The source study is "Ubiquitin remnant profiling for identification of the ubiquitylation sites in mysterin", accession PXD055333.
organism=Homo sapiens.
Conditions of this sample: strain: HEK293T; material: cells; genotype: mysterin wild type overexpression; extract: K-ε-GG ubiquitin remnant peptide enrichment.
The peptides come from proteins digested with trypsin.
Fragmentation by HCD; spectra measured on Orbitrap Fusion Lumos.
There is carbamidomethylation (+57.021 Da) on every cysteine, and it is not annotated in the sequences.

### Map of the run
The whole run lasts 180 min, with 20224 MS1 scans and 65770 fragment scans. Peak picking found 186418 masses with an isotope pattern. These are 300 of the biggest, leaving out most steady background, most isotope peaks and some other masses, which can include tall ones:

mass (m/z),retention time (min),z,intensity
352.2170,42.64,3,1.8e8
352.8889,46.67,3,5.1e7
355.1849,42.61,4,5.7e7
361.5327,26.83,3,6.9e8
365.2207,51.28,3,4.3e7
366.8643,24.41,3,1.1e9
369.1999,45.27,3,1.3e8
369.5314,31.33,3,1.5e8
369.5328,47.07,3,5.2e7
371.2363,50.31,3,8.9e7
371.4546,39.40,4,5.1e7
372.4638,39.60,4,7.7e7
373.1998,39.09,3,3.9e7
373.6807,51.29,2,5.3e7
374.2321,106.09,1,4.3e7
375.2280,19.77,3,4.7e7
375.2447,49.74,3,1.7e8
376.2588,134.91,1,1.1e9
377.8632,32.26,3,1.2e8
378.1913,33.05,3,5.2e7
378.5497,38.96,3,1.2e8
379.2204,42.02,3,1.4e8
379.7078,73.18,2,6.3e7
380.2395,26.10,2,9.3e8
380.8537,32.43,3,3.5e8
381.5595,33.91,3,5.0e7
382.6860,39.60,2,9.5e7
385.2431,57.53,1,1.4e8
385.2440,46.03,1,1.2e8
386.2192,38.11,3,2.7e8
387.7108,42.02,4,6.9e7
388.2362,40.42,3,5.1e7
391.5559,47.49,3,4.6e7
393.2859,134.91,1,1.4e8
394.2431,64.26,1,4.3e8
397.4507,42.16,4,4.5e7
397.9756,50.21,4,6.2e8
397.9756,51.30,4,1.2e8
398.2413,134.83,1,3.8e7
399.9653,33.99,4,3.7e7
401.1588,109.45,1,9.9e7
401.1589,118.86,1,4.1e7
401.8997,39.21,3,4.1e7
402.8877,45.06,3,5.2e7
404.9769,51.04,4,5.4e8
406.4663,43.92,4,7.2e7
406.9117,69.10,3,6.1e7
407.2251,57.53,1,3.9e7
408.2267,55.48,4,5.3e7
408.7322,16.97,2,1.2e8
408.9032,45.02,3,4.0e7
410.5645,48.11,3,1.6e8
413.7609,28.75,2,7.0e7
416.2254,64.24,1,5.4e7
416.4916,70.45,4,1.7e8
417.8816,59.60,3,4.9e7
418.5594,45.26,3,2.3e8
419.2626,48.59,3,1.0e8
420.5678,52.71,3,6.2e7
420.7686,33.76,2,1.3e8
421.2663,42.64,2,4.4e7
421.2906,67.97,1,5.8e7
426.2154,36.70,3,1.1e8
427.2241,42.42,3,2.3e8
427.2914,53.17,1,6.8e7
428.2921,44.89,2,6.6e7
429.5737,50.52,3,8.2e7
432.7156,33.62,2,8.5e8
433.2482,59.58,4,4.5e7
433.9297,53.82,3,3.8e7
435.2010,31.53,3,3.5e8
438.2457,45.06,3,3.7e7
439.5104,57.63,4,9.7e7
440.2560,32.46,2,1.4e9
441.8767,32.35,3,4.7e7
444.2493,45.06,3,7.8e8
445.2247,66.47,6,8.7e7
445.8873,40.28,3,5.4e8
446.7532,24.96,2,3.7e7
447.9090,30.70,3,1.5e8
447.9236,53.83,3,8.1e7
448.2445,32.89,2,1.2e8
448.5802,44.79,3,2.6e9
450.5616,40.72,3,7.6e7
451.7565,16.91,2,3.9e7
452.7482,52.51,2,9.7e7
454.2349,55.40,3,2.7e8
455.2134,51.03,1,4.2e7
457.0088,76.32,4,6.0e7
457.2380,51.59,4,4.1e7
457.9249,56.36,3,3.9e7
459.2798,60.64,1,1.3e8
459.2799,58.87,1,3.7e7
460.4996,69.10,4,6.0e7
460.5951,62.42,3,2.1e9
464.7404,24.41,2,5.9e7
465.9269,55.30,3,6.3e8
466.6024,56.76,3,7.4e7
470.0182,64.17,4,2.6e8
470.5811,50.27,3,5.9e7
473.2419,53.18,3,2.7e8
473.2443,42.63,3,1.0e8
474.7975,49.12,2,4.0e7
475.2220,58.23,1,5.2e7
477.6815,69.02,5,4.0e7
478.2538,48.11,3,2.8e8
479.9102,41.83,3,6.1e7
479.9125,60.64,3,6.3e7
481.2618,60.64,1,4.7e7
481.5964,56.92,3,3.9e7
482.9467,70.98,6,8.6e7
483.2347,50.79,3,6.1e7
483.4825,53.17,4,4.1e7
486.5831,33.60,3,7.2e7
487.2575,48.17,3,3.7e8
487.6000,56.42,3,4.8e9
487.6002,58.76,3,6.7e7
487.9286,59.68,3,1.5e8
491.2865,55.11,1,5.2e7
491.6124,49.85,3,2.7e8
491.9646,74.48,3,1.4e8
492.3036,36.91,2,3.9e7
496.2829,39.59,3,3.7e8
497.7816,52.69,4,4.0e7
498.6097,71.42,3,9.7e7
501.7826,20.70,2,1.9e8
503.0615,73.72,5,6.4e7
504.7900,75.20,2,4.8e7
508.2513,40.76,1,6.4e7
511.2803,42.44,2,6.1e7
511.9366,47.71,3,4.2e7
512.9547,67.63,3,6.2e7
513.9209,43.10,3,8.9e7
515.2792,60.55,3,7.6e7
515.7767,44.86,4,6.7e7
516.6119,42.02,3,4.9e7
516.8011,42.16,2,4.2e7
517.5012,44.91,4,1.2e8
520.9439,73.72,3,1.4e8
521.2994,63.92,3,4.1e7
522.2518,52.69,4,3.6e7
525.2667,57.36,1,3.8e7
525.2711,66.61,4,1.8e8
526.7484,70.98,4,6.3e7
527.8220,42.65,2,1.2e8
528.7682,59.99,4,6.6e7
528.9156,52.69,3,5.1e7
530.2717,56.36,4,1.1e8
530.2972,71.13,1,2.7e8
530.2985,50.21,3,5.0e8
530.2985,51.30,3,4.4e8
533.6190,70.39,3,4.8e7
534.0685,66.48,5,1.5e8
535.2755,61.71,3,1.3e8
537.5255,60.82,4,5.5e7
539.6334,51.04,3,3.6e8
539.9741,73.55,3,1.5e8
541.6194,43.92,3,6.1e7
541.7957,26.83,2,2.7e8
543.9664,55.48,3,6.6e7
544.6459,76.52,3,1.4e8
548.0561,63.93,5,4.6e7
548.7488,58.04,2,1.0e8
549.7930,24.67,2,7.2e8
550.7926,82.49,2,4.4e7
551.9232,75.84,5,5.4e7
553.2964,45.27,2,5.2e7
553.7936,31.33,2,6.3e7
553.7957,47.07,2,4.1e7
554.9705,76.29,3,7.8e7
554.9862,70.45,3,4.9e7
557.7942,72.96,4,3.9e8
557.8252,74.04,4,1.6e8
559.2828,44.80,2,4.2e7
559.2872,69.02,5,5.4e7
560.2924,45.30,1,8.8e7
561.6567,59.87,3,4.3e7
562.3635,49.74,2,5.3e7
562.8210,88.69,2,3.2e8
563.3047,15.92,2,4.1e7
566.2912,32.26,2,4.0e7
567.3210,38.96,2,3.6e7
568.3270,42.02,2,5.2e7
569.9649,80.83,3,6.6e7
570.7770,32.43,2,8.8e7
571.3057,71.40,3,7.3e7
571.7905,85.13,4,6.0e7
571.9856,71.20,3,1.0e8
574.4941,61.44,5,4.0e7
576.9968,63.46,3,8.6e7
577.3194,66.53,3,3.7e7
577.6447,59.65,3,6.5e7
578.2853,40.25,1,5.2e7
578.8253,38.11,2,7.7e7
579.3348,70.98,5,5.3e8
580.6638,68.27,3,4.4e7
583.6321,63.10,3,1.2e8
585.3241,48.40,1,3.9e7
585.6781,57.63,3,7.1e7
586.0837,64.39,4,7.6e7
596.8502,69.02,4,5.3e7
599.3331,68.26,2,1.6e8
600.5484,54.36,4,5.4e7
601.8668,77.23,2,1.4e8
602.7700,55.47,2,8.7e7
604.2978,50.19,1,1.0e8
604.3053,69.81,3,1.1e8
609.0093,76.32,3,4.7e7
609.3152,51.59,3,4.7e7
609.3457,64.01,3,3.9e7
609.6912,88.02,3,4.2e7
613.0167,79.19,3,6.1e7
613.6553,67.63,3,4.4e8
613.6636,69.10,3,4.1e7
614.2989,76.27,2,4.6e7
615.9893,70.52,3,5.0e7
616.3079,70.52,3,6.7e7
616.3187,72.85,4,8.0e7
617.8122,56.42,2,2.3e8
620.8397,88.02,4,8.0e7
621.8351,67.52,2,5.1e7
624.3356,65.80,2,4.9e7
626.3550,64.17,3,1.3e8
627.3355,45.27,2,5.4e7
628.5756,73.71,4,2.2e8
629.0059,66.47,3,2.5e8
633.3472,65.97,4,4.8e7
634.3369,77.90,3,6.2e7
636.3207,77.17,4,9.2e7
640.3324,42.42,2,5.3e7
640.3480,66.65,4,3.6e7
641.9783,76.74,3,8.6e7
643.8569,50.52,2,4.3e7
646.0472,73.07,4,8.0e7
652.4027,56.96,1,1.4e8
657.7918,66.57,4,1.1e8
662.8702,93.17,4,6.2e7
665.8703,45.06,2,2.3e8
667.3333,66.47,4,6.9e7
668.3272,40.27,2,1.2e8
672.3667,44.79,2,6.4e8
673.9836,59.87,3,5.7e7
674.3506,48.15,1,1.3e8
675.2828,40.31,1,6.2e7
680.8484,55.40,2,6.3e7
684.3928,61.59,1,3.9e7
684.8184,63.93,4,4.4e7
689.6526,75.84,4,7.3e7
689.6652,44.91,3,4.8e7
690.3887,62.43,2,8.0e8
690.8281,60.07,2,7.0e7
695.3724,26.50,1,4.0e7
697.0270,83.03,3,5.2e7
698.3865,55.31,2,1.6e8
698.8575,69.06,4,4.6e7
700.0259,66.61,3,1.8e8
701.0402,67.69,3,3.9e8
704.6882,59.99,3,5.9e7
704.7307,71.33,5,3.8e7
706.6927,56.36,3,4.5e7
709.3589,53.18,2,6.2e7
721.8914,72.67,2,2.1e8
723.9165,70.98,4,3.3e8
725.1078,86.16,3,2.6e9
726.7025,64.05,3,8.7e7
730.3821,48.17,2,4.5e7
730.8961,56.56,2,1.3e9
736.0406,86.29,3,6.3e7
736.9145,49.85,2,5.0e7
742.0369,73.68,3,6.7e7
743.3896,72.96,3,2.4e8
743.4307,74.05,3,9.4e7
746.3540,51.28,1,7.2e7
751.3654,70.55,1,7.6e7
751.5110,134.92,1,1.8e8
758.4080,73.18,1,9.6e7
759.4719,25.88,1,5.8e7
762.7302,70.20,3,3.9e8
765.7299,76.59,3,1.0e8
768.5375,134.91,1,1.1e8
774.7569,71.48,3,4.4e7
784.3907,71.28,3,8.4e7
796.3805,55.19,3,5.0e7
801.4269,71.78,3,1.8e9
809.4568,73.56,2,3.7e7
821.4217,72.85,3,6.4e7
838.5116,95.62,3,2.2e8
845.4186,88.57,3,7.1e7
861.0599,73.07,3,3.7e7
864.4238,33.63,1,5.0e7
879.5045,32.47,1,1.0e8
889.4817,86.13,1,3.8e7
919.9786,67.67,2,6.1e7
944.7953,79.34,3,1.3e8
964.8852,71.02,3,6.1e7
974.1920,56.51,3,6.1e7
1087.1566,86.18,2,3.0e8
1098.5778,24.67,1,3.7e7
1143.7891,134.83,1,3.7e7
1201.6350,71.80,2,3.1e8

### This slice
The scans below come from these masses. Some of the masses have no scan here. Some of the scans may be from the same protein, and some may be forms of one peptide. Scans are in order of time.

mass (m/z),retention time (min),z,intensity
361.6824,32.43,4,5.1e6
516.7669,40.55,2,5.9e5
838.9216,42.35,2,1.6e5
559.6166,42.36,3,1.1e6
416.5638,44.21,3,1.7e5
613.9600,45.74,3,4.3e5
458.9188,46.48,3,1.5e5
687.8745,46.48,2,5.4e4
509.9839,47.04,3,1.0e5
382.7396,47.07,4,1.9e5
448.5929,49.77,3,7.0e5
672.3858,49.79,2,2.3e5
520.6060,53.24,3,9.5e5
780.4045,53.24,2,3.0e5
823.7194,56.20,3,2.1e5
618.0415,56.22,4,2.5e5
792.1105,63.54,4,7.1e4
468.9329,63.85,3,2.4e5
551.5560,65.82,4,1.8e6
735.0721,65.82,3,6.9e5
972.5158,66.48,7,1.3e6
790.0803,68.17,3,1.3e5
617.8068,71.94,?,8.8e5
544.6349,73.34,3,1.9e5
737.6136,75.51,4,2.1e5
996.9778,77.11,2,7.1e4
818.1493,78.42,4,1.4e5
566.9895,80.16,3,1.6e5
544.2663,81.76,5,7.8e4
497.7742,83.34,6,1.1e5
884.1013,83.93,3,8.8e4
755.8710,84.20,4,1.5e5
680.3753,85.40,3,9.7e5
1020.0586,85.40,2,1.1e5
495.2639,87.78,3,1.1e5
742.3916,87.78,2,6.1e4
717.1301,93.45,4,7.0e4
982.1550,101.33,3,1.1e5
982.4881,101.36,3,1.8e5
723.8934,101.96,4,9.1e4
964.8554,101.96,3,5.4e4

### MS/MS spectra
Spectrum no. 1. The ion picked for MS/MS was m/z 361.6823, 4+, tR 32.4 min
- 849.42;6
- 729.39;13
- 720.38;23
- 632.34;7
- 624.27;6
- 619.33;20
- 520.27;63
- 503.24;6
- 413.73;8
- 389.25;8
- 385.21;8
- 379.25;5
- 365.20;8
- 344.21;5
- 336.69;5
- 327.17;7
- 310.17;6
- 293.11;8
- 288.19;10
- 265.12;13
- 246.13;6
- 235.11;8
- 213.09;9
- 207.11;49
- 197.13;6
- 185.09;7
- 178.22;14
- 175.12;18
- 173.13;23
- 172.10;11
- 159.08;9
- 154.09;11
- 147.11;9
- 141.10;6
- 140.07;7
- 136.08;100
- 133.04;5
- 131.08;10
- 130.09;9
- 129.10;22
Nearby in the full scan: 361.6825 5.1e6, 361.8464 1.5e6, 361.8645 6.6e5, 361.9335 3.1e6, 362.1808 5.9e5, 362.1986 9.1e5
Leading candidate: unassigned

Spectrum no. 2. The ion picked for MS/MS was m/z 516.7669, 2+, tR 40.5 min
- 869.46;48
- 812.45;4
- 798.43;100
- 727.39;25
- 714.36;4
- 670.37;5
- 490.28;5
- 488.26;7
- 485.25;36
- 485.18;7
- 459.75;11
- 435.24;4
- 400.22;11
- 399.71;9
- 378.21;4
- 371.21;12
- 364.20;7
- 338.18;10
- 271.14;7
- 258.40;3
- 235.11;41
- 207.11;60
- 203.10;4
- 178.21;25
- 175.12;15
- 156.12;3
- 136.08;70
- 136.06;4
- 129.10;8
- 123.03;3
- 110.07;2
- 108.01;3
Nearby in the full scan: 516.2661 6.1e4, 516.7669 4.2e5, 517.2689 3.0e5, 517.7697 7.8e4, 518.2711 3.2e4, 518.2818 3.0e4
Leading candidate: YAAK(+114.04)FYR
Confidence: firm, 99%
Other contenders: none close
Protein: Antiviral innate immune response effector IFIT1 (IFIT1, P09914) (or a close relative)
Peak labels:
175.12 → y1
338.18 → y2
485.25 → y3
727.39 → y4
364.20 → y4^2+
798.43 → y5
399.71 → y5^2+
869.46 → y6
435.24 → y6^2+
235.11 → b2
207.11 → a2
136.08 → immonium Y

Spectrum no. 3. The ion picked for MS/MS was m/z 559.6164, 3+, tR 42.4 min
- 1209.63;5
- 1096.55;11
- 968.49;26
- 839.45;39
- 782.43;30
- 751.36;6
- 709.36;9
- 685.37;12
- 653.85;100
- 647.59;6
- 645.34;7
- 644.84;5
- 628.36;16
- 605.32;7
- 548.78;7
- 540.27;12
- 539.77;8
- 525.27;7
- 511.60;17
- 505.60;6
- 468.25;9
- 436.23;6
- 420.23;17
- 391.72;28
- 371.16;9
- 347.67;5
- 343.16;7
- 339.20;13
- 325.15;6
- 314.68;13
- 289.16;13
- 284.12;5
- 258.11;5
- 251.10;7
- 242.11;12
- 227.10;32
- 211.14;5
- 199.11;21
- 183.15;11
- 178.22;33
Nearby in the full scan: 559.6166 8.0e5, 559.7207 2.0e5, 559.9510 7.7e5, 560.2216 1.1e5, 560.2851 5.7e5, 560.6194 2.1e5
Leading candidate: SGPEPLQEGPGPK(+114.04)GGR
Confidence: firm, 99%
Other contenders: none close
Protein: Coronin-7 (CORO7, P57737)
Peak labels:
289.16 → y3
628.36 → y5
314.68 → y5^2+
685.37 → y6
782.43 → y7
391.72 → y7^2+
839.45 → y8
420.23 → y8^2+
968.49 → y9
1096.55 → y10
548.78 → y10^2+
1209.63 → y11
605.32 → y11^2+
653.85 → y12^2+
511.60 → y14^3+
242.11 → b3
371.16 → b4
539.77 → y10-H2O^2+
540.27 → y10-NH3^2+
644.84 → y12-H2O^2+
645.34 → y12-NH3^2+
343.16 → a4
183.15 → int PL-CO
199.11 → int PE-CO
211.14 → int PL
227.10 → int PE
258.11 → int QE
284.12 → int GPE
339.20 → int PLQ
468.25 → int EPLQ
525.27 → int PLQEG

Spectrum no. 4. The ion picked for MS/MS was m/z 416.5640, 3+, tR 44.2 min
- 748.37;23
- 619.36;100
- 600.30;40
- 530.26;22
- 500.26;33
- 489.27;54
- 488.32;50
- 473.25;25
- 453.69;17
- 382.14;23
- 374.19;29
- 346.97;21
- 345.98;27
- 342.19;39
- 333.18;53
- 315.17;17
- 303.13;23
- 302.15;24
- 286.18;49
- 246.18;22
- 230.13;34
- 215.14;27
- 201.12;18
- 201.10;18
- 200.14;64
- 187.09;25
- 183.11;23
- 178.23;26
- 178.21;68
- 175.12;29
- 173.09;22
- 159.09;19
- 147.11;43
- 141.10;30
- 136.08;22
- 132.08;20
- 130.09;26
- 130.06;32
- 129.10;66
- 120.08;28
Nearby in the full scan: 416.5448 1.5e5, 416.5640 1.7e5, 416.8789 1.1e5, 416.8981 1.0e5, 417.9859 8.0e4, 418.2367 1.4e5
Leading candidate: NISNTVMK(+114.04)VK
Confidence: firm, 99%
Other contenders: none close
Protein: Heat shock 70 kDa protein 14 (HSPA14, Q0VDF9)
Peak labels:
147.11 → y1
246.18 → y2
488.32 → y3
619.36 → y4
315.17 → b3
530.26 → b5
129.10 → y1-H2O
130.09 → y1-NH3
200.14 → a2
303.13 → int SNT
473.25 → int VMK(+114.04)

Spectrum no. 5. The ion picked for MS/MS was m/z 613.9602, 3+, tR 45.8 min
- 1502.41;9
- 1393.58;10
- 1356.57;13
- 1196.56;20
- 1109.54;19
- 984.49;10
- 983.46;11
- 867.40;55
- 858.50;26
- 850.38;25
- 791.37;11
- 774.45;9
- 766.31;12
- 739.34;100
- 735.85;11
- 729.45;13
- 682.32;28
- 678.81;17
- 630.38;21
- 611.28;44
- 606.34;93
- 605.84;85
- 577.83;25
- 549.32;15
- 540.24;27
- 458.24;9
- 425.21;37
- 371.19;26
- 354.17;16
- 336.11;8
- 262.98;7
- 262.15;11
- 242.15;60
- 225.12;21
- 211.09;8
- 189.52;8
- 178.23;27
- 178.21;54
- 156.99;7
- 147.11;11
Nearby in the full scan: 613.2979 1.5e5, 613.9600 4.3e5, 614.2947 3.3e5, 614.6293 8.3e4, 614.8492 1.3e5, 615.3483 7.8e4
Leading candidate: LQELCSK(+114.04)QGAADYSR
Confidence: firm, 99%
Other contenders: none close
Protein: Methionine synthase reductase (MTRR, Q9UBK8)
Peak labels:
262.15 → y2
425.21 → y3
540.24 → y4
611.28 → y5
682.32 → y6
739.34 → y7
867.40 → y8
1109.54 → y9
1196.56 → y10
678.81 → y11^2+
242.15 → b2
371.19 → b3
850.38 → y8-NH3
791.37 → y13-NH3^2+
225.12 → b2-NH3
458.24 → int SK(+114.04)Q

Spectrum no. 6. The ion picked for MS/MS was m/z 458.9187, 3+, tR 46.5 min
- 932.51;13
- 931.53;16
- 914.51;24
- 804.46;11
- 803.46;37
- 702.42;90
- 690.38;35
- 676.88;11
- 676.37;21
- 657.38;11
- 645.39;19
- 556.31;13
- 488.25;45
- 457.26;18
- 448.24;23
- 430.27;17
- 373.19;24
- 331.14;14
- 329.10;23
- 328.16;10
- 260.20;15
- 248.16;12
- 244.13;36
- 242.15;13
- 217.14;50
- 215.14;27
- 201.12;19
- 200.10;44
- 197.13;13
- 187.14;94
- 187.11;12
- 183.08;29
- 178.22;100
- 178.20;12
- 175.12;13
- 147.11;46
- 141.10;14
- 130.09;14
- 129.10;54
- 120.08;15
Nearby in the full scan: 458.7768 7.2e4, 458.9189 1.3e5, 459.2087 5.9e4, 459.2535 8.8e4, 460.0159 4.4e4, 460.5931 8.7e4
Leading candidate: AQMIQIK(+114.04)EATK
Confidence: firm, 99%
Other contenders: none close
Protein: Antiviral innate immune response effector IFIT1 (IFIT1, P09914)
Peak labels:
147.11 → y1
248.16 → y2
448.24 → y4
690.38 → y5
803.46 → y6
931.53 → y7
200.10 → b2
331.14 → b3
129.10 → y1-H2O
130.09 → y1-NH3
914.51 → y7-NH3
457.26 → y7-H2O^2+
183.08 → b2-NH3
373.19 → int QMI
556.31 → int IK(+114.04)EA

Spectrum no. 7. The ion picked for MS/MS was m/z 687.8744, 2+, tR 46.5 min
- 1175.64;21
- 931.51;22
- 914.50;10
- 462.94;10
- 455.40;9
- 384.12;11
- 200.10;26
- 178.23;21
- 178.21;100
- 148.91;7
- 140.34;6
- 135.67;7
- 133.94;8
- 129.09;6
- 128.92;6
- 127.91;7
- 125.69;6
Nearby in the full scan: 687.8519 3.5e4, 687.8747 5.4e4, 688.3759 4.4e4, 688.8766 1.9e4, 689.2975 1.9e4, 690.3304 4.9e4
Leading candidate: AQMIQIK(+114.04)EATK
Confidence: tentative, 50%
Other contenders: AQMIQIKEATK(+114.04) - speculative, 10%
Positional isomers that this scan does not fully resolve.
Protein: Antiviral innate immune response effector IFIT1 (IFIT1, P09914), if the peptide is right
Peak labels (best match):
931.51 → y7
1175.64 → y9
200.10 → b2
914.50 → y7-NH3

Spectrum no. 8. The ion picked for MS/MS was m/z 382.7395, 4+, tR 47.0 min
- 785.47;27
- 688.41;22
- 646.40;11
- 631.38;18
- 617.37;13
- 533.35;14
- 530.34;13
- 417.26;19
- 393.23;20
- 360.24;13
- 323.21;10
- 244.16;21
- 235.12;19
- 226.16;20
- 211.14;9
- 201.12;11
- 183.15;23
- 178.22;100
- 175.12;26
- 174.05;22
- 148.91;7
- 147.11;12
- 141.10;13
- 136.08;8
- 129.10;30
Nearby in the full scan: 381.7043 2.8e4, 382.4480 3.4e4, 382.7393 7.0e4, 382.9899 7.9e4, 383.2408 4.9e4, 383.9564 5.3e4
Leading candidate: LPPPKPLPGTLK(+114.04)R
Confidence: firm, 99%
Other contenders: none close
Protein: Disintegrin and metalloproteinase domain-containing protein 10 (ADAM10, O14672)
Peak labels:
175.12 → y1
417.26 → y2
530.34 → y3
631.38 → y4
688.41 → y5
785.47 → y6
393.23 → y6^2+
211.14 → b2
533.35 → b5
183.15 → a2
323.21 → int PPK

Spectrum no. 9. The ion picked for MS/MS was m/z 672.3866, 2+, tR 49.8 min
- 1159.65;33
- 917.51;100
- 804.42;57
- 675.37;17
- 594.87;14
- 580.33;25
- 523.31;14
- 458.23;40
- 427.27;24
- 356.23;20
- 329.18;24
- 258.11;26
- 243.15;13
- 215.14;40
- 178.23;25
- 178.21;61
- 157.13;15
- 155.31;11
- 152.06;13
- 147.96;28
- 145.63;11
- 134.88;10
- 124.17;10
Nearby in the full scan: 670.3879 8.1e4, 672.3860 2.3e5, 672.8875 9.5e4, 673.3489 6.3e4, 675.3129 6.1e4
Leading candidate: AIK(+114.04)IEQASLTR
Confidence: good, 90%
Other contenders: none close
Protein: Antiviral innate immune response effector IFIT1 (IFIT1, P09914)
Peak labels:
675.37 → y6
804.42 → y7
917.51 → y8
1159.65 → y9
580.33 → y9^2+
427.27 → b3
329.18 → y6-H2O^2+
157.13 → a2
215.14 → int LT
356.23 → int IK(+114.04)

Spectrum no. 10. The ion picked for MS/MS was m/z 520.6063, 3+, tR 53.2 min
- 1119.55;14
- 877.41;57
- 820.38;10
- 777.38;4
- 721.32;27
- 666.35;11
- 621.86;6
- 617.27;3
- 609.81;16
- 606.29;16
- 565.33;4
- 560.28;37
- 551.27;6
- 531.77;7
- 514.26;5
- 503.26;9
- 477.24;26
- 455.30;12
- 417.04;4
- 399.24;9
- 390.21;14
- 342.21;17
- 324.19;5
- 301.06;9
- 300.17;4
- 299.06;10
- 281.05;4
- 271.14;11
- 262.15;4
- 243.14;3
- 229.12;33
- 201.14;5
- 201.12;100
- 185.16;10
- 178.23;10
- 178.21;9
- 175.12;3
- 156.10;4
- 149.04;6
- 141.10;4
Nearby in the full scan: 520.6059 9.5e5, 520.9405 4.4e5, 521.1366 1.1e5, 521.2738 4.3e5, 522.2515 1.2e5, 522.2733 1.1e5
Leading candidate: DILVK(+114.04)GVDESGASR
Confidence: firm, 99%
Other contenders: none close
Protein: Heat shock 70 kDa protein 14 (HSPA14, Q0VDF9)
Peak labels:
175.12 → y1
262.15 → y2
390.21 → y4
477.24 → y5
606.29 → y6
721.32 → y7
820.38 → y8
877.41 → y9
1119.55 → y10
560.28 → y10^2+
609.81 → y11^2+
666.35 → y12^2+
229.12 → b2
342.21 → b3
551.27 → y10-H2O^2+
201.12 → a2
300.17 → int K(+114.04)G
399.24 → int VK(+114.04)G
455.30 → int LVK(+114.04)
514.26 → int K(+114.04)GVD

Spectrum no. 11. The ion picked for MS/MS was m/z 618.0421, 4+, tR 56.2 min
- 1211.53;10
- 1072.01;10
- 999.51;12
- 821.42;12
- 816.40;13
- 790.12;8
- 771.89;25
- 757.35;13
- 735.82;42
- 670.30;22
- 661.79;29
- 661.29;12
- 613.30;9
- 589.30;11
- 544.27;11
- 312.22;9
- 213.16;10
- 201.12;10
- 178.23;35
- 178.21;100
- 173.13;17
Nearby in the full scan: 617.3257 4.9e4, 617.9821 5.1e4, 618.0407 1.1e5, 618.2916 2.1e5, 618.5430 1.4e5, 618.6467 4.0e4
Leading candidate: SLK(+114.04)EAENLMQEEHDNQANVR
Confidence: good, 90%
Other contenders: none close
Protein: Antiviral innate immune response effector IFIT1 (IFIT1, P09914)
Peak labels:
816.40 → y7
1211.53 → y10
670.30 → y11^2+
735.82 → y12^2+
201.12 → b2
999.51 → b8
661.29 → y11-H2O^2+
661.79 → y11-NH3^2+
173.13 → a2

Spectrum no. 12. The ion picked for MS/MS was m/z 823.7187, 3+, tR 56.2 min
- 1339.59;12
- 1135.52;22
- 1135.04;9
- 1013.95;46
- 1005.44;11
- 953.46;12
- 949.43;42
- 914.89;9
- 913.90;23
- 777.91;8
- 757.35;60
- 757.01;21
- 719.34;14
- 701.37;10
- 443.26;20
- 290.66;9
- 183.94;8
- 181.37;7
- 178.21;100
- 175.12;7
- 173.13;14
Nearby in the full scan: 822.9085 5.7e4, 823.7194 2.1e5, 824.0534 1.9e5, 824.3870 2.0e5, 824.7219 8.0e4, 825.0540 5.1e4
Leading candidate: SLK(+114.04)EAENLMQEEHDNQANVR
Confidence: good, 90%
Other contenders: none close
Protein: Antiviral innate immune response effector IFIT1 (IFIT1, P09914)
Peak labels:
175.12 → y1
701.37 → y6
953.46 → y8
1339.59 → y11
913.90 → y15^2+
949.43 → y16^2+
1013.95 → y17^2+
1135.04 → y18^2+
443.26 → b3
1005.44 → y17-NH3^2+
173.13 → a2

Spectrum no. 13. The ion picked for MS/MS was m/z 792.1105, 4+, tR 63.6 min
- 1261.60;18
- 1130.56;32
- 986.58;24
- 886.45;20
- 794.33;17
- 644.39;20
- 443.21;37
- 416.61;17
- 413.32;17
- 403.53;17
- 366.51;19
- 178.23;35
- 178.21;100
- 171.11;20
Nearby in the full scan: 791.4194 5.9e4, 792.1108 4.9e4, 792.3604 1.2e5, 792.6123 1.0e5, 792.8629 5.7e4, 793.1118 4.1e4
Leading candidate: VAPYRPDQQVEEDDDFMDENQGK(+114.04)GIR
Confidence: tentative, 60%
Other contenders: none close
Protein: Transcription elongation factor SPT6 (SUPT6H, Q7KZ85), if the peptide is right
Peak labels:
644.39 → y5
1130.56 → y9
1261.60 → y10
171.11 → b2

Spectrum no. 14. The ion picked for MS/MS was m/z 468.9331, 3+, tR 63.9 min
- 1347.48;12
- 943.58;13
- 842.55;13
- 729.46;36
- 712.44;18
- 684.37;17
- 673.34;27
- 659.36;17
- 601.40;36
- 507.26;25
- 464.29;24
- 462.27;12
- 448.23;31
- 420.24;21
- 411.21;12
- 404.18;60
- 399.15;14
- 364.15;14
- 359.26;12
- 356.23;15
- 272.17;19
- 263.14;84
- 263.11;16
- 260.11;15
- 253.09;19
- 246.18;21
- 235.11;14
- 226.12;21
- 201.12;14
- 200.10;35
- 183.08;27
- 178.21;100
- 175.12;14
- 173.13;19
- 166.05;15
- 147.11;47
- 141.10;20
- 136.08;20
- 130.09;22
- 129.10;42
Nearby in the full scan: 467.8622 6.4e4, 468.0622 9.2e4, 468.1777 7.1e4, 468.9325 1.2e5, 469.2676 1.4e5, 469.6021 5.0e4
Leading candidate: AQFDTLQK(+114.04)LVK
Confidence: firm, 99%
Other contenders: none close
Protein: Tyrosine-protein kinase Yes (YES1, P07947)
Peak labels:
147.11 → y1
246.18 → y2
359.26 → y3
601.40 → y4
729.46 → y5
842.55 → y6
200.10 → b2
129.10 → y1-H2O
130.09 → y1-NH3
712.44 → y5-NH3
183.08 → b2-NH3
364.15 → int FDT

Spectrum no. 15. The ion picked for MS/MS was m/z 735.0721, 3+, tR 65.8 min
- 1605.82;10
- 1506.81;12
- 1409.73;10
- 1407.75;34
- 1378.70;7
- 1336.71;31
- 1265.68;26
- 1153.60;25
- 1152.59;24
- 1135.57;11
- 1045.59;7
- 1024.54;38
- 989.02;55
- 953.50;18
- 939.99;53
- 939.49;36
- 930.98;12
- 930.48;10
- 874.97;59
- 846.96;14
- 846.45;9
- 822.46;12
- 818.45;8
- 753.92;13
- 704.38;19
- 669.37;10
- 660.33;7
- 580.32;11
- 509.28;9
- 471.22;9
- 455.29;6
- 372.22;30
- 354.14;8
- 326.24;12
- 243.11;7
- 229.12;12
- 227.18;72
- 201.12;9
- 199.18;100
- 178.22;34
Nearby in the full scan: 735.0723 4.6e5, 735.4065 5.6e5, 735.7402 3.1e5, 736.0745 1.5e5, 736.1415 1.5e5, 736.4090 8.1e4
Leading candidate: IIVEGGGAVAALQAMK(+114.04)AHPQK
Confidence: firm, 99%
Other contenders: none close
Protein: Armadillo repeat-containing protein 6 (ARMC6, Q6NXE6)
Peak labels:
372.22 → y3
509.28 → y4
580.32 → y5
822.46 → y6
953.50 → y7
1024.54 → y8
1152.59 → y9
1265.68 → y10
1336.71 → y11
1407.75 → y12
704.38 → y12^2+
1506.81 → y13
753.92 → y13^2+
846.45 → y16^2+
874.97 → y17^2+
939.49 → y18^2+
989.02 → y19^2+
227.18 → b2
326.24 → b3
455.29 → b4
1135.57 → y9-NH3
930.48 → y18-H2O^2+
930.98 → y18-NH3^2+
199.18 → a2
201.12 → int VE-CO
229.12 → int VE
243.11 → int GGGA
846.96 → y16^2+ isotope
939.99 → y18^2+ isotope
1153.60 → y9 isotope

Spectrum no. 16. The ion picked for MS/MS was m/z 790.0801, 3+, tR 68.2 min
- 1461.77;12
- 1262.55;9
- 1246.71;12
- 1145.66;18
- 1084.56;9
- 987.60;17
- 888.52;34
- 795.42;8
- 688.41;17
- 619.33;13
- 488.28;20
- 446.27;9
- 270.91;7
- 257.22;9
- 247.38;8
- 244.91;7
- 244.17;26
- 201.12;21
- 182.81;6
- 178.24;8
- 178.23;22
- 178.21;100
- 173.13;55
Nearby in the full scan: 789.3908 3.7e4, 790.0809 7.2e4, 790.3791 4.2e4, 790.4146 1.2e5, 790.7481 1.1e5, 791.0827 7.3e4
Leading candidate: TVAGGAWTYNTTSAVTVK(+114.04)SAIR
Confidence: good, 90%
Other contenders: none close
Protein: Large ribosomal subunit protein eL43 (RPL37A, P61513)
Peak labels:
446.27 → y4
688.41 → y5
888.52 → y7
987.60 → y8
1145.66 → y10
1246.71 → y11
1084.56 → y20^2+
201.12 → b2
173.13 → a2
244.17 → a3

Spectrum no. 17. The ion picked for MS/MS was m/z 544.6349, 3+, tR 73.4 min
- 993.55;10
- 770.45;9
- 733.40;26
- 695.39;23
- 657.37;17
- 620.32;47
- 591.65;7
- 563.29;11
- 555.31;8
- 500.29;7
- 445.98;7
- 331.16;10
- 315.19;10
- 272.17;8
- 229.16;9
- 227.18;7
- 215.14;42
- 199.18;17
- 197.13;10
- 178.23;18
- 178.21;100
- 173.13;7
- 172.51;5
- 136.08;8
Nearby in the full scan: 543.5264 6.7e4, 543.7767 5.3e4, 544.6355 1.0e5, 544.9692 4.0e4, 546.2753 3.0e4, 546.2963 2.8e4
Leading candidate: ELPGK(+114.04)FLLGYQPR
Confidence: firm, 99%
Other contenders: none close
Protein: Transcription elongation factor SPT6 (SUPT6H, Q7KZ85)
Peak labels:
272.17 → y2
563.29 → y4
620.32 → y5
733.40 → y6
993.55 → y8
695.39 → y11^2+
215.14 → a2
199.18 → int LL-CO
227.18 → int LL
657.37 → int PGK(+114.04)FL
770.45 → int PGK(+114.04)FLL
136.08 → immonium Y

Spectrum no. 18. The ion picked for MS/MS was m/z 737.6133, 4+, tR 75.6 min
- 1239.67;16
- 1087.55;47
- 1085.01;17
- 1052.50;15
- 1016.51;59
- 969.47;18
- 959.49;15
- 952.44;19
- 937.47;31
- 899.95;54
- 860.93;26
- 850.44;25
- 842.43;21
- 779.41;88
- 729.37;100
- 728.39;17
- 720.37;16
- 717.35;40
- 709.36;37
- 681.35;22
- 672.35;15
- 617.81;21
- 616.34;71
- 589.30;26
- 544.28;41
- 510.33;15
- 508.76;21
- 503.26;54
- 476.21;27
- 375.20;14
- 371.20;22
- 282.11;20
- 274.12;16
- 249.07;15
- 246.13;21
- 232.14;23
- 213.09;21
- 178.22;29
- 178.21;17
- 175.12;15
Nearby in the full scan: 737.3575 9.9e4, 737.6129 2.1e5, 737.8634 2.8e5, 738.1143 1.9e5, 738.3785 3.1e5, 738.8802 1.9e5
Leading candidate: RLQEK(+114.04)ELDLSELDDPDSAYLQEAR
Confidence: firm, 99%
Other contenders: none close
Protein: Death domain-associated protein 6 (DAXX, Q9UER7)
Peak labels:
175.12 → y1
375.20 → y3
503.26 → y4
616.34 → y5
779.41 → y6
850.44 → y7
937.47 → y8
1052.50 → y9
1239.67 → b9
842.43 → b13^2+
899.95 → b14^2+
1085.01 → b18^2+

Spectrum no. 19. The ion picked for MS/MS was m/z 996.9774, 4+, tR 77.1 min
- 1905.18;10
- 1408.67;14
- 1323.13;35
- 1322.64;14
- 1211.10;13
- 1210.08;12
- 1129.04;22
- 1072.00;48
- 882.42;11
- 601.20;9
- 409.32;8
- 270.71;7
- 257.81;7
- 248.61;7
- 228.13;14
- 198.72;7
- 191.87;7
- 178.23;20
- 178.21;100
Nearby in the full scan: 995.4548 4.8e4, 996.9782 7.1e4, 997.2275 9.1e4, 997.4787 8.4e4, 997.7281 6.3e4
Leading candidate: NLVFSSSATVYGNPQYLPLDEAHPTGGCTNPYGK(+114.04)SK as its M+1 isotope
Confidence: tentative, 50%
Other contenders: NLVFSSSATVYGNPQYLPLDEAHPTGGCTNPYGKSK(+114.04) as its M+1 isotope - speculative, 5%
Positional isomers that this scan does not fully resolve.
Protein: UDP-glucose 4-epimerase (GALE, Q14376), if the peptide is right
Peak labels (best match):
1072.00 → y19^2+
1210.08 → y21^2+
1322.64 → y23^2+
228.13 → b2
1408.67 → b27^2+
1323.13 → y23^2+ isotope

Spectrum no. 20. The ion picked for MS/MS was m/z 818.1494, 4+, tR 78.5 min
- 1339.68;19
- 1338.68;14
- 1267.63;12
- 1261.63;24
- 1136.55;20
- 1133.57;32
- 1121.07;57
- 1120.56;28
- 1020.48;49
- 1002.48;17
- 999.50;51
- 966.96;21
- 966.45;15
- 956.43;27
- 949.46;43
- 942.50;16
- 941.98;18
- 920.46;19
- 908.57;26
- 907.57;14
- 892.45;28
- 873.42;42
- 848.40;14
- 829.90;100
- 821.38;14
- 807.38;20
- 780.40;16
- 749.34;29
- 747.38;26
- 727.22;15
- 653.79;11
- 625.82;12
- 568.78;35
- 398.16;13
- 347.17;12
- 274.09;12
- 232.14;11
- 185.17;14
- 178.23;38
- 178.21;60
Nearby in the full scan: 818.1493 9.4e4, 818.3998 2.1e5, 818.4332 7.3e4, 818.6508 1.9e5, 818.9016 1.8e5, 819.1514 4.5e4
Leading candidate: LQGHQDQIFSLAWSPDGQQLATVCK(+114.04)DGR
Confidence: firm, 99%
Other contenders: none close
Protein: Coronin-7 (CORO7, P57737)
Peak labels:
232.14 → y2
347.17 → y3
749.34 → y5
848.40 → y6
949.46 → y7
1020.48 → y8
1133.57 → y9
1261.63 → y10
829.90 → y14^2+
873.42 → y15^2+
966.45 → y16^2+
807.38 → b7
920.46 → b8
1267.63 → b11
1338.68 → b12
1002.48 → y8-H2O
821.38 → y14-NH3^2+
1136.55 → b10-H2O
568.78 → b10-H2O^2+
625.82 → b11-NH3^2+
966.96 → y16^2+ isotope
1339.68 → b12 isotope

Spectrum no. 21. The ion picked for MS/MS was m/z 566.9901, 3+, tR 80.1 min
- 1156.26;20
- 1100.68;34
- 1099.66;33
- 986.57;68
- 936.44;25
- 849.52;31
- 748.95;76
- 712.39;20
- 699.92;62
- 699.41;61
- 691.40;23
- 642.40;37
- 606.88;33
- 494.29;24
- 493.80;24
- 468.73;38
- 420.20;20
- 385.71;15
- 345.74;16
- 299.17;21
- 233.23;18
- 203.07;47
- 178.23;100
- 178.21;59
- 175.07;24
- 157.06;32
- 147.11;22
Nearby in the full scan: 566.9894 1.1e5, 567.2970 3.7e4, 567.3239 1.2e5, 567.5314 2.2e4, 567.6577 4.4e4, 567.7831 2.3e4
Leading candidate: SDVNAIIHYLK(+114.04)AIK
Confidence: fair, 75%
Other contenders: SDVNAIIHYLKAIK(+114.04) - speculative, 25%
Positional isomers that this scan does not fully resolve.
Protein: Antiviral innate immune response effector IFIT1 (IFIT1, P09914)
Peak labels (best match):
147.11 → y1
849.52 → y6
986.57 → y7
493.80 → y7^2+
1099.66 → y8
606.88 → y9^2+
642.40 → y10^2+
699.41 → y11^2+
748.95 → y12^2+
203.07 → b2
175.07 → a2
299.17 → int NAI
699.92 → y11^2+ isotope

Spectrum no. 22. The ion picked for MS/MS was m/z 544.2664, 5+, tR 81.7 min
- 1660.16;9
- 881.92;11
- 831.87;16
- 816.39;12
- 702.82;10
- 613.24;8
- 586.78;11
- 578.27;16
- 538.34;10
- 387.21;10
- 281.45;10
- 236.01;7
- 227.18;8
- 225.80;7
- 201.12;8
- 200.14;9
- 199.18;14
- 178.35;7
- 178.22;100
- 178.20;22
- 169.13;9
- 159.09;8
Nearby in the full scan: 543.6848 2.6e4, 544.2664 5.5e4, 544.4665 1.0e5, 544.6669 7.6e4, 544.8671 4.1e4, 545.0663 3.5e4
Leading candidate: LLCMK(+114.04)PVVEETMQDIHFHYGR
Confidence: good, 90%
Other contenders: none close
Protein: Antiviral innate immune response effector IFIT1 (IFIT1, P09914)
Peak labels:
816.39 → y6
586.78 → y9^2+
702.82 → y11^2+
831.87 → y13^2+
227.18 → b2
387.21 → b3
578.27 → y9-NH3^2+
199.18 → a2

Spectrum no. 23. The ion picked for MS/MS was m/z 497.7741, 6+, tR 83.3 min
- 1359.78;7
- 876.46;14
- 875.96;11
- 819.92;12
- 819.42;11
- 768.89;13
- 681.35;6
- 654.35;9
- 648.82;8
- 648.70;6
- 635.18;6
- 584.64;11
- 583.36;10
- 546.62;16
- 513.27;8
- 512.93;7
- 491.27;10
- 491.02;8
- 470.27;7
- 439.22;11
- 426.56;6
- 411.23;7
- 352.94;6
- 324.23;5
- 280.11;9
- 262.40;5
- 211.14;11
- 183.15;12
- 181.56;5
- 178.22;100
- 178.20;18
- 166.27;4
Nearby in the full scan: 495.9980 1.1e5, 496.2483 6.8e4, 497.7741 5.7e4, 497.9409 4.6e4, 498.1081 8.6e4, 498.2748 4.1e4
Leading candidate: (-17.03)-QDLVK(+114.04)AGVLPLLTGAITHHGHHTDVVR
Confidence: tentative, 60%
Other contenders: none close
Protein: Armadillo repeat-containing protein 6 (ARMC6, Q6NXE6), if the peptide is right
Peak labels:
768.89 → y14^2+
512.93 → y14^3+
819.42 → y15^2+
546.62 → y15^3+
875.96 → y16^2+
654.35 → y18^3+
439.22 → b4
681.35 → b5
470.27 → y4-H2O
411.23 → a4
324.23 → int LPL
513.27 → y14^3+ isotope
819.92 → y15^2+ isotope
876.46 → y16^2+ isotope

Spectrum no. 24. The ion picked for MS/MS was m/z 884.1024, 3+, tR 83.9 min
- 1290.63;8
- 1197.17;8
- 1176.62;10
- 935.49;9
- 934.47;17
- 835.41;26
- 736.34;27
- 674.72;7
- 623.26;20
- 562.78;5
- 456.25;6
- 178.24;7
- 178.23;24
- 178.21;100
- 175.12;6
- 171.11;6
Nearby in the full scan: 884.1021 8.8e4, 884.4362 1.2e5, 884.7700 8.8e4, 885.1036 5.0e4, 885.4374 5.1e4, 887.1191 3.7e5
Leading candidate: GLLDQNGFTADDINK(+114.04)VVLCGGSSR
Confidence: good, 90%
Other contenders: none close
Protein: Heat shock 70 kDa protein 14 (HSPA14, Q0VDF9)
Peak labels:
175.12 → y1
623.26 → y6
736.34 → y7
835.41 → y8
934.47 → y9
1176.62 → y10
171.11 → b2
456.25 → int NK(+114.04)V

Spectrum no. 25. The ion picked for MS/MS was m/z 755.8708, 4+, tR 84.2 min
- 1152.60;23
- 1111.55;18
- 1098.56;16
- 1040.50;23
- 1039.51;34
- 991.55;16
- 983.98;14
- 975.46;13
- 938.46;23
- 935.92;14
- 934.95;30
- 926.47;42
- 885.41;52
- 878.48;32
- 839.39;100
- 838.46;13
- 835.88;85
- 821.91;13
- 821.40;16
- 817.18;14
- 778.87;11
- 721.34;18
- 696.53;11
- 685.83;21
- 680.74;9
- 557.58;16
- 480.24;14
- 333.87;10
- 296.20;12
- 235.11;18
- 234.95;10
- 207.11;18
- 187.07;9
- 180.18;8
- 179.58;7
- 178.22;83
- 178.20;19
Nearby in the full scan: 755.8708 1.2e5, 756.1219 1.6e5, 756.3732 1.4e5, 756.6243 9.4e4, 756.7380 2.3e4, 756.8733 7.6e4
Leading candidate: MK(+114.04)ETAHSVLGSDANDVVITVPFDFGEK
Confidence: good, 90%
Other contenders: none close
Protein: Heat shock 70 kDa protein 14 (HSPA14, Q0VDF9)
Peak labels:
480.24 → y4
839.39 → y7
938.46 → y8
1039.51 → y9
1152.60 → y10
1111.55 → b9
685.83 → b12^2+
721.34 → b13^2+
835.88 → b15^2+
557.58 → b15^3+
885.41 → b16^2+
934.95 → b17^2+
821.40 → y7-H2O
187.07 → int DA

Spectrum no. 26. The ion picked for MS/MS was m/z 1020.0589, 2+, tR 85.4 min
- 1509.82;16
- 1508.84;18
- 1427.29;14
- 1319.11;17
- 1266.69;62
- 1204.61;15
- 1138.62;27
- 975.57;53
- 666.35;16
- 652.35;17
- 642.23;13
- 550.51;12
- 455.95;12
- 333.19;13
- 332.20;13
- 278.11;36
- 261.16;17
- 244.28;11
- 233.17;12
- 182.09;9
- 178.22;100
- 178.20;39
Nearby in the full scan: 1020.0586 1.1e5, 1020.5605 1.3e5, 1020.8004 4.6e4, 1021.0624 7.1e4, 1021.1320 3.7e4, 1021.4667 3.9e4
Leading candidate: FLAAQK(+114.04)GAYPIIFTAWK
Confidence: firm, 99%
Other contenders: none close
Protein: Armadillo repeat-containing protein 6 (ARMC6, Q6NXE6)
Peak labels:
333.19 → y2
652.35 → y5
975.57 → y8
1138.62 → y9
1266.69 → y11
1508.84 → y12
261.16 → b2
332.20 → b3
233.17 → a2

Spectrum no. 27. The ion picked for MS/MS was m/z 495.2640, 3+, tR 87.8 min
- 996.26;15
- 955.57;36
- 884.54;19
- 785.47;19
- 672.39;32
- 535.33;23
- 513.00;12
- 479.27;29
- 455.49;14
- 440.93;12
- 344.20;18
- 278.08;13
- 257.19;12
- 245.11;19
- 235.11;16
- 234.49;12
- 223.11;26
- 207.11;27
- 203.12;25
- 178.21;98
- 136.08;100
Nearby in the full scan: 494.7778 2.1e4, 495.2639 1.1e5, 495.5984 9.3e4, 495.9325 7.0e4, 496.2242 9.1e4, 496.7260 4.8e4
Leading candidate: YSFMAVIHFAGLK
Confidence: good, 90%
Other contenders: none close
Protein: UDP-glucose 4-epimerase (GALE, Q14376)
Peak labels:
535.33 → y5
672.39 → y6
785.47 → y7
884.54 → y8
955.57 → y9
223.11 → a2
207.11 → int SF-CO
235.11 → int SF
136.08 → immonium Y

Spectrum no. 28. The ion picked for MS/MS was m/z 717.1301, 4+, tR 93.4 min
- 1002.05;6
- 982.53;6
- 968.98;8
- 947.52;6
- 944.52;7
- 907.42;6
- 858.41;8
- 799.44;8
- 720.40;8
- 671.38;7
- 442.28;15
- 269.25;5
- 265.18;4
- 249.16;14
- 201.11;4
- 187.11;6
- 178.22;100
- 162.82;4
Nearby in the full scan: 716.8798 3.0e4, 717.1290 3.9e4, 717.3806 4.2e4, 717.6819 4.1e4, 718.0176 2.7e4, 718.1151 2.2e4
Leading candidate: unknown

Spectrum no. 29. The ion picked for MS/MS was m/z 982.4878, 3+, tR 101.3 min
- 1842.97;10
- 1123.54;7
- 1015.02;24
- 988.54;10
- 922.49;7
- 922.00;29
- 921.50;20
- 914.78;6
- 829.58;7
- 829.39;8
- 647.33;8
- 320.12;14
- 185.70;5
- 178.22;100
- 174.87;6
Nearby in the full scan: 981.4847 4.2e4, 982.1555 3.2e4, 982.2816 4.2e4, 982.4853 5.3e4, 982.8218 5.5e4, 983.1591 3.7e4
Leading candidate: GDFVTSFYWPWQTK(+114.04)VILDGNSLEK as its M+1 isotope
Confidence: tentative, 55%
Other contenders: none close
Protein: Prostaglandin reductase 2 (PTGR2, Q8N8N7), if the peptide is right
Peak labels:
647.33 → y6
988.54 → y9
921.50 → y15^2+
320.12 → b3
922.00 → y15^2+ isotope

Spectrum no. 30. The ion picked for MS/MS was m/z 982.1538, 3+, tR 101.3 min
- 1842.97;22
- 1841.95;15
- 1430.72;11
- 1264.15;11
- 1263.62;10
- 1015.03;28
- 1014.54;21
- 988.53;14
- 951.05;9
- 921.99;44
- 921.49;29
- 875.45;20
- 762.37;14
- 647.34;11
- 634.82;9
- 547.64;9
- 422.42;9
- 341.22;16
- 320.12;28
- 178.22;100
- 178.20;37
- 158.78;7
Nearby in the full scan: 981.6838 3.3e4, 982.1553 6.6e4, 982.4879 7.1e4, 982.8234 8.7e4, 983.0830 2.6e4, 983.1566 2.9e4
Leading candidate: GDFVTSFYWPWQTK(+114.04)VILDGNSLEK
Confidence: good, 90%
Other contenders: none close
Protein: Prostaglandin reductase 2 (PTGR2, Q8N8N7)
Peak labels:
647.34 → y6
762.37 → y7
875.45 → y8
988.53 → y9
1841.95 → y15
921.49 → y15^2+
1014.54 → y16^2+
1263.62 → y20^2+
320.12 → b3
921.99 → y15^2+ isotope
1015.03 → y16^2+ isotope
1842.97 → y15 isotope

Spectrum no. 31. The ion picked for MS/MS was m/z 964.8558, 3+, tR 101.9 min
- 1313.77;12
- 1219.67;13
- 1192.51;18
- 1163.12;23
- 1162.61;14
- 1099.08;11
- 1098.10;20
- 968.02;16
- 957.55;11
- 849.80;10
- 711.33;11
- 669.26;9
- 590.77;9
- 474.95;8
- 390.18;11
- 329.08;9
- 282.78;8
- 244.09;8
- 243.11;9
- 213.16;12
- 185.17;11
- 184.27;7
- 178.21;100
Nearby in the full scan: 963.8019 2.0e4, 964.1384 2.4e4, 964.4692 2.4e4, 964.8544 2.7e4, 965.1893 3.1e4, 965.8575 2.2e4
Leading candidate: VLDQIEFLDTK(+114.04)YSVGIHNLLAYVK
Confidence: good, 90%
Other contenders: none close
Protein: Antiviral innate immune response effector IFIT1 (IFIT1, P09914)
Peak labels:
957.55 → y8
1313.77 → y12
968.02 → y16^2+
1098.10 → y18^2+
1162.61 → y19^2+
213.16 → b2
185.17 → a2
1163.12 → y19^2+ isotope

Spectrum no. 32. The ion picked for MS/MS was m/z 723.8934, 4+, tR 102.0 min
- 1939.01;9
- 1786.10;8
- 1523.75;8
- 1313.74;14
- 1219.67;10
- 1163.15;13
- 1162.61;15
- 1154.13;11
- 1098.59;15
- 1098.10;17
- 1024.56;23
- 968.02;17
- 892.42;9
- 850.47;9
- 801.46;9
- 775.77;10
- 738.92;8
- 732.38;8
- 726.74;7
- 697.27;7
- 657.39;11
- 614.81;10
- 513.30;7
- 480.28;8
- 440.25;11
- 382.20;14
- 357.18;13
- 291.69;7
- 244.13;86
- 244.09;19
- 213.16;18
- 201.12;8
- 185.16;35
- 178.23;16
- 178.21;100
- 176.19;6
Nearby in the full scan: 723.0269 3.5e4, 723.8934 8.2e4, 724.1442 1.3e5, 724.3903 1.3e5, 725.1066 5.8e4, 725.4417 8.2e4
Same neutral mass as scan 31, in a different charge state and at about the same time. The peaks in common include scan 31's b2, y12, y16^2+, y18^2+ and y19^2+.
Leading candidate: VLDQIEFLDTK(+114.04)YSVGIHNLLAYVK
Confidence: good, 85%
Other contenders: none close
Protein: Antiviral innate immune response effector IFIT1 (IFIT1, P09914)
Peak labels:
480.28 → y4
1313.74 → y12
657.39 → y12^2+
738.92 → y13^2+
968.02 → y16^2+
1024.56 → y17^2+
1098.10 → y18^2+
1162.61 → y19^2+
213.16 → b2
185.16 → a2
244.13 → int SVG
357.18 → int LDQ

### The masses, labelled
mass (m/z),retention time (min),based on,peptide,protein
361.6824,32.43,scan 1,unknown,-
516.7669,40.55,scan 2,YAAK(+114.04)FYR,IFIT1 (or a close relative)
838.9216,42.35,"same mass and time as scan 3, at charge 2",SGPEPLQEGPGPK(+114.04)GGR,CORO7
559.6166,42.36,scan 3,SGPEPLQEGPGPK(+114.04)GGR,CORO7
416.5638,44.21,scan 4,NISNTVMK(+114.04)VK,HSPA14
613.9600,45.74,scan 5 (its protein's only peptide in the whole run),LQELCSK(+114.04)QGAADYSR,MTRR (rests on one peptide)
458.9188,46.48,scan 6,AQMIQIK(+114.04)EATK,IFIT1
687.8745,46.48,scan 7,AQMIQIK(+114.04)EATK (uncertain),"IFIT1, if the peptide is right"
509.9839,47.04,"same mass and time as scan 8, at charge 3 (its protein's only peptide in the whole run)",LPPPKPLPGTLK(+114.04)R,ADAM10 (rests on one peptide)
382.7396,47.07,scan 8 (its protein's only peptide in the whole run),LPPPKPLPGTLK(+114.04)R,ADAM10 (rests on one peptide)
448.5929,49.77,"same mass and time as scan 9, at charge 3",AIK(+114.04)IEQASLTR,IFIT1
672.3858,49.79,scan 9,AIK(+114.04)IEQASLTR,IFIT1
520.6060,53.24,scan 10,DILVK(+114.04)GVDESGASR,HSPA14
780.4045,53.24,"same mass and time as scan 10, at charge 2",DILVK(+114.04)GVDESGASR,HSPA14
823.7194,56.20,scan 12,SLK(+114.04)EAENLMQEEHDNQANVR,IFIT1
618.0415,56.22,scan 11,SLK(+114.04)EAENLMQEEHDNQANVR,IFIT1
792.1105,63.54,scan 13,VAPYRPDQQVEEDDDFMDENQGK(+114.04)GIR (uncertain),"SUPT6H, if the peptide is right"
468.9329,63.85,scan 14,AQFDTLQK(+114.04)LVK,YES1
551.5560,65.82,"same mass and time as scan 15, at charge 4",IIVEGGGAVAALQAMK(+114.04)AHPQK,ARMC6
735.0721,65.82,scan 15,IIVEGGGAVAALQAMK(+114.04)AHPQK,ARMC6
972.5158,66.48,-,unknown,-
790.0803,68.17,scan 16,TVAGGAWTYNTTSAVTVK(+114.04)SAIR,RPL37A
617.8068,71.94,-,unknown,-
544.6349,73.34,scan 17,ELPGK(+114.04)FLLGYQPR,SUPT6H
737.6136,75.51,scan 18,RLQEK(+114.04)ELDLSELDDPDSAYLQEAR,DAXX
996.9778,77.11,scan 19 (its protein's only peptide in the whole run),NLVFSSSATVYGNPQYLPLDEAHPTGGCTNPYGK(+114.04)SK as its M+1 isotope (uncertain),"GALE, if the peptide is right (rests on one peptide)"
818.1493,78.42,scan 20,LQGHQDQIFSLAWSPDGQQLATVCK(+114.04)DGR,CORO7
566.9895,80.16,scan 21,SDVNAIIHYLK(+114.04)AIK (site uncertain),IFIT1
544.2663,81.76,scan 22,LLCMK(+114.04)PVVEETMQDIHFHYGR,IFIT1
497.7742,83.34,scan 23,(-17.03)-QDLVK(+114.04)AGVLPLLTGAITHHGHHTDVVR (uncertain),"ARMC6, if the peptide is right"
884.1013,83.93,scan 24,GLLDQNGFTADDINK(+114.04)VVLCGGSSR,HSPA14
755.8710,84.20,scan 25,MK(+114.04)ETAHSVLGSDANDVVITVPFDFGEK,HSPA14
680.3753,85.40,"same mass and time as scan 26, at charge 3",FLAAQK(+114.04)GAYPIIFTAWK,ARMC6
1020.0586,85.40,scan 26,FLAAQK(+114.04)GAYPIIFTAWK,ARMC6
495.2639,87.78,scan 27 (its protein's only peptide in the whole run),YSFMAVIHFAGLK,GALE (rests on one peptide)
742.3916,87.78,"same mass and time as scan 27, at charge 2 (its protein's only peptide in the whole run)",YSFMAVIHFAGLK,GALE (rests on one peptide)
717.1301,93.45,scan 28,unknown,-
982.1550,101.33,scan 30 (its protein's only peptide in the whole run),GDFVTSFYWPWQTK(+114.04)VILDGNSLEK,PTGR2 (rests on one peptide)
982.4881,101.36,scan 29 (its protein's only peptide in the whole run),GDFVTSFYWPWQTK(+114.04)VILDGNSLEK as its M+1 isotope (uncertain),"PTGR2, if the peptide is right (rests on one peptide)"
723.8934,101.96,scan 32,VLDQIEFLDTK(+114.04)YSVGIHNLLAYVK,IFIT1
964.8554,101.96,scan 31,VLDQIEFLDTK(+114.04)YSVGIHNLLAYVK,IFIT1

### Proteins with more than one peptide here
- Scans 2, 6, 9, 11, 12, 21, 22, 31 and 32: 7 peptides of Antiviral innate immune response effector IFIT1 (IFIT1, P09914). These scans cover residues 39-62, 74-93, 256-262, 297-307, 366-386 and 394-415 of its 478 residues. 1 of the peptides could also come from a close relative. Scan 7 may belong here too.
- Scans 3 and 20: 2 peptides of Coronin-7 (CORO7, P57737). These scans cover residues 633-660 and 668-683 of its 925 residues.
- Scans 4, 10, 24 and 25: 4 peptides of Heat shock 70 kDa protein 14 (HSPA14, Q0VDF9). These scans cover residues 59-68, 124-150, 317-340 and 398-411 of its 509 residues.
- Scans 15 and 26: 2 peptides of Armadillo repeat-containing protein 6 (ARMC6, Q6NXE6). These scans cover residues 129-145 and 407-427 of its 501 residues. Scan 23 may belong here too.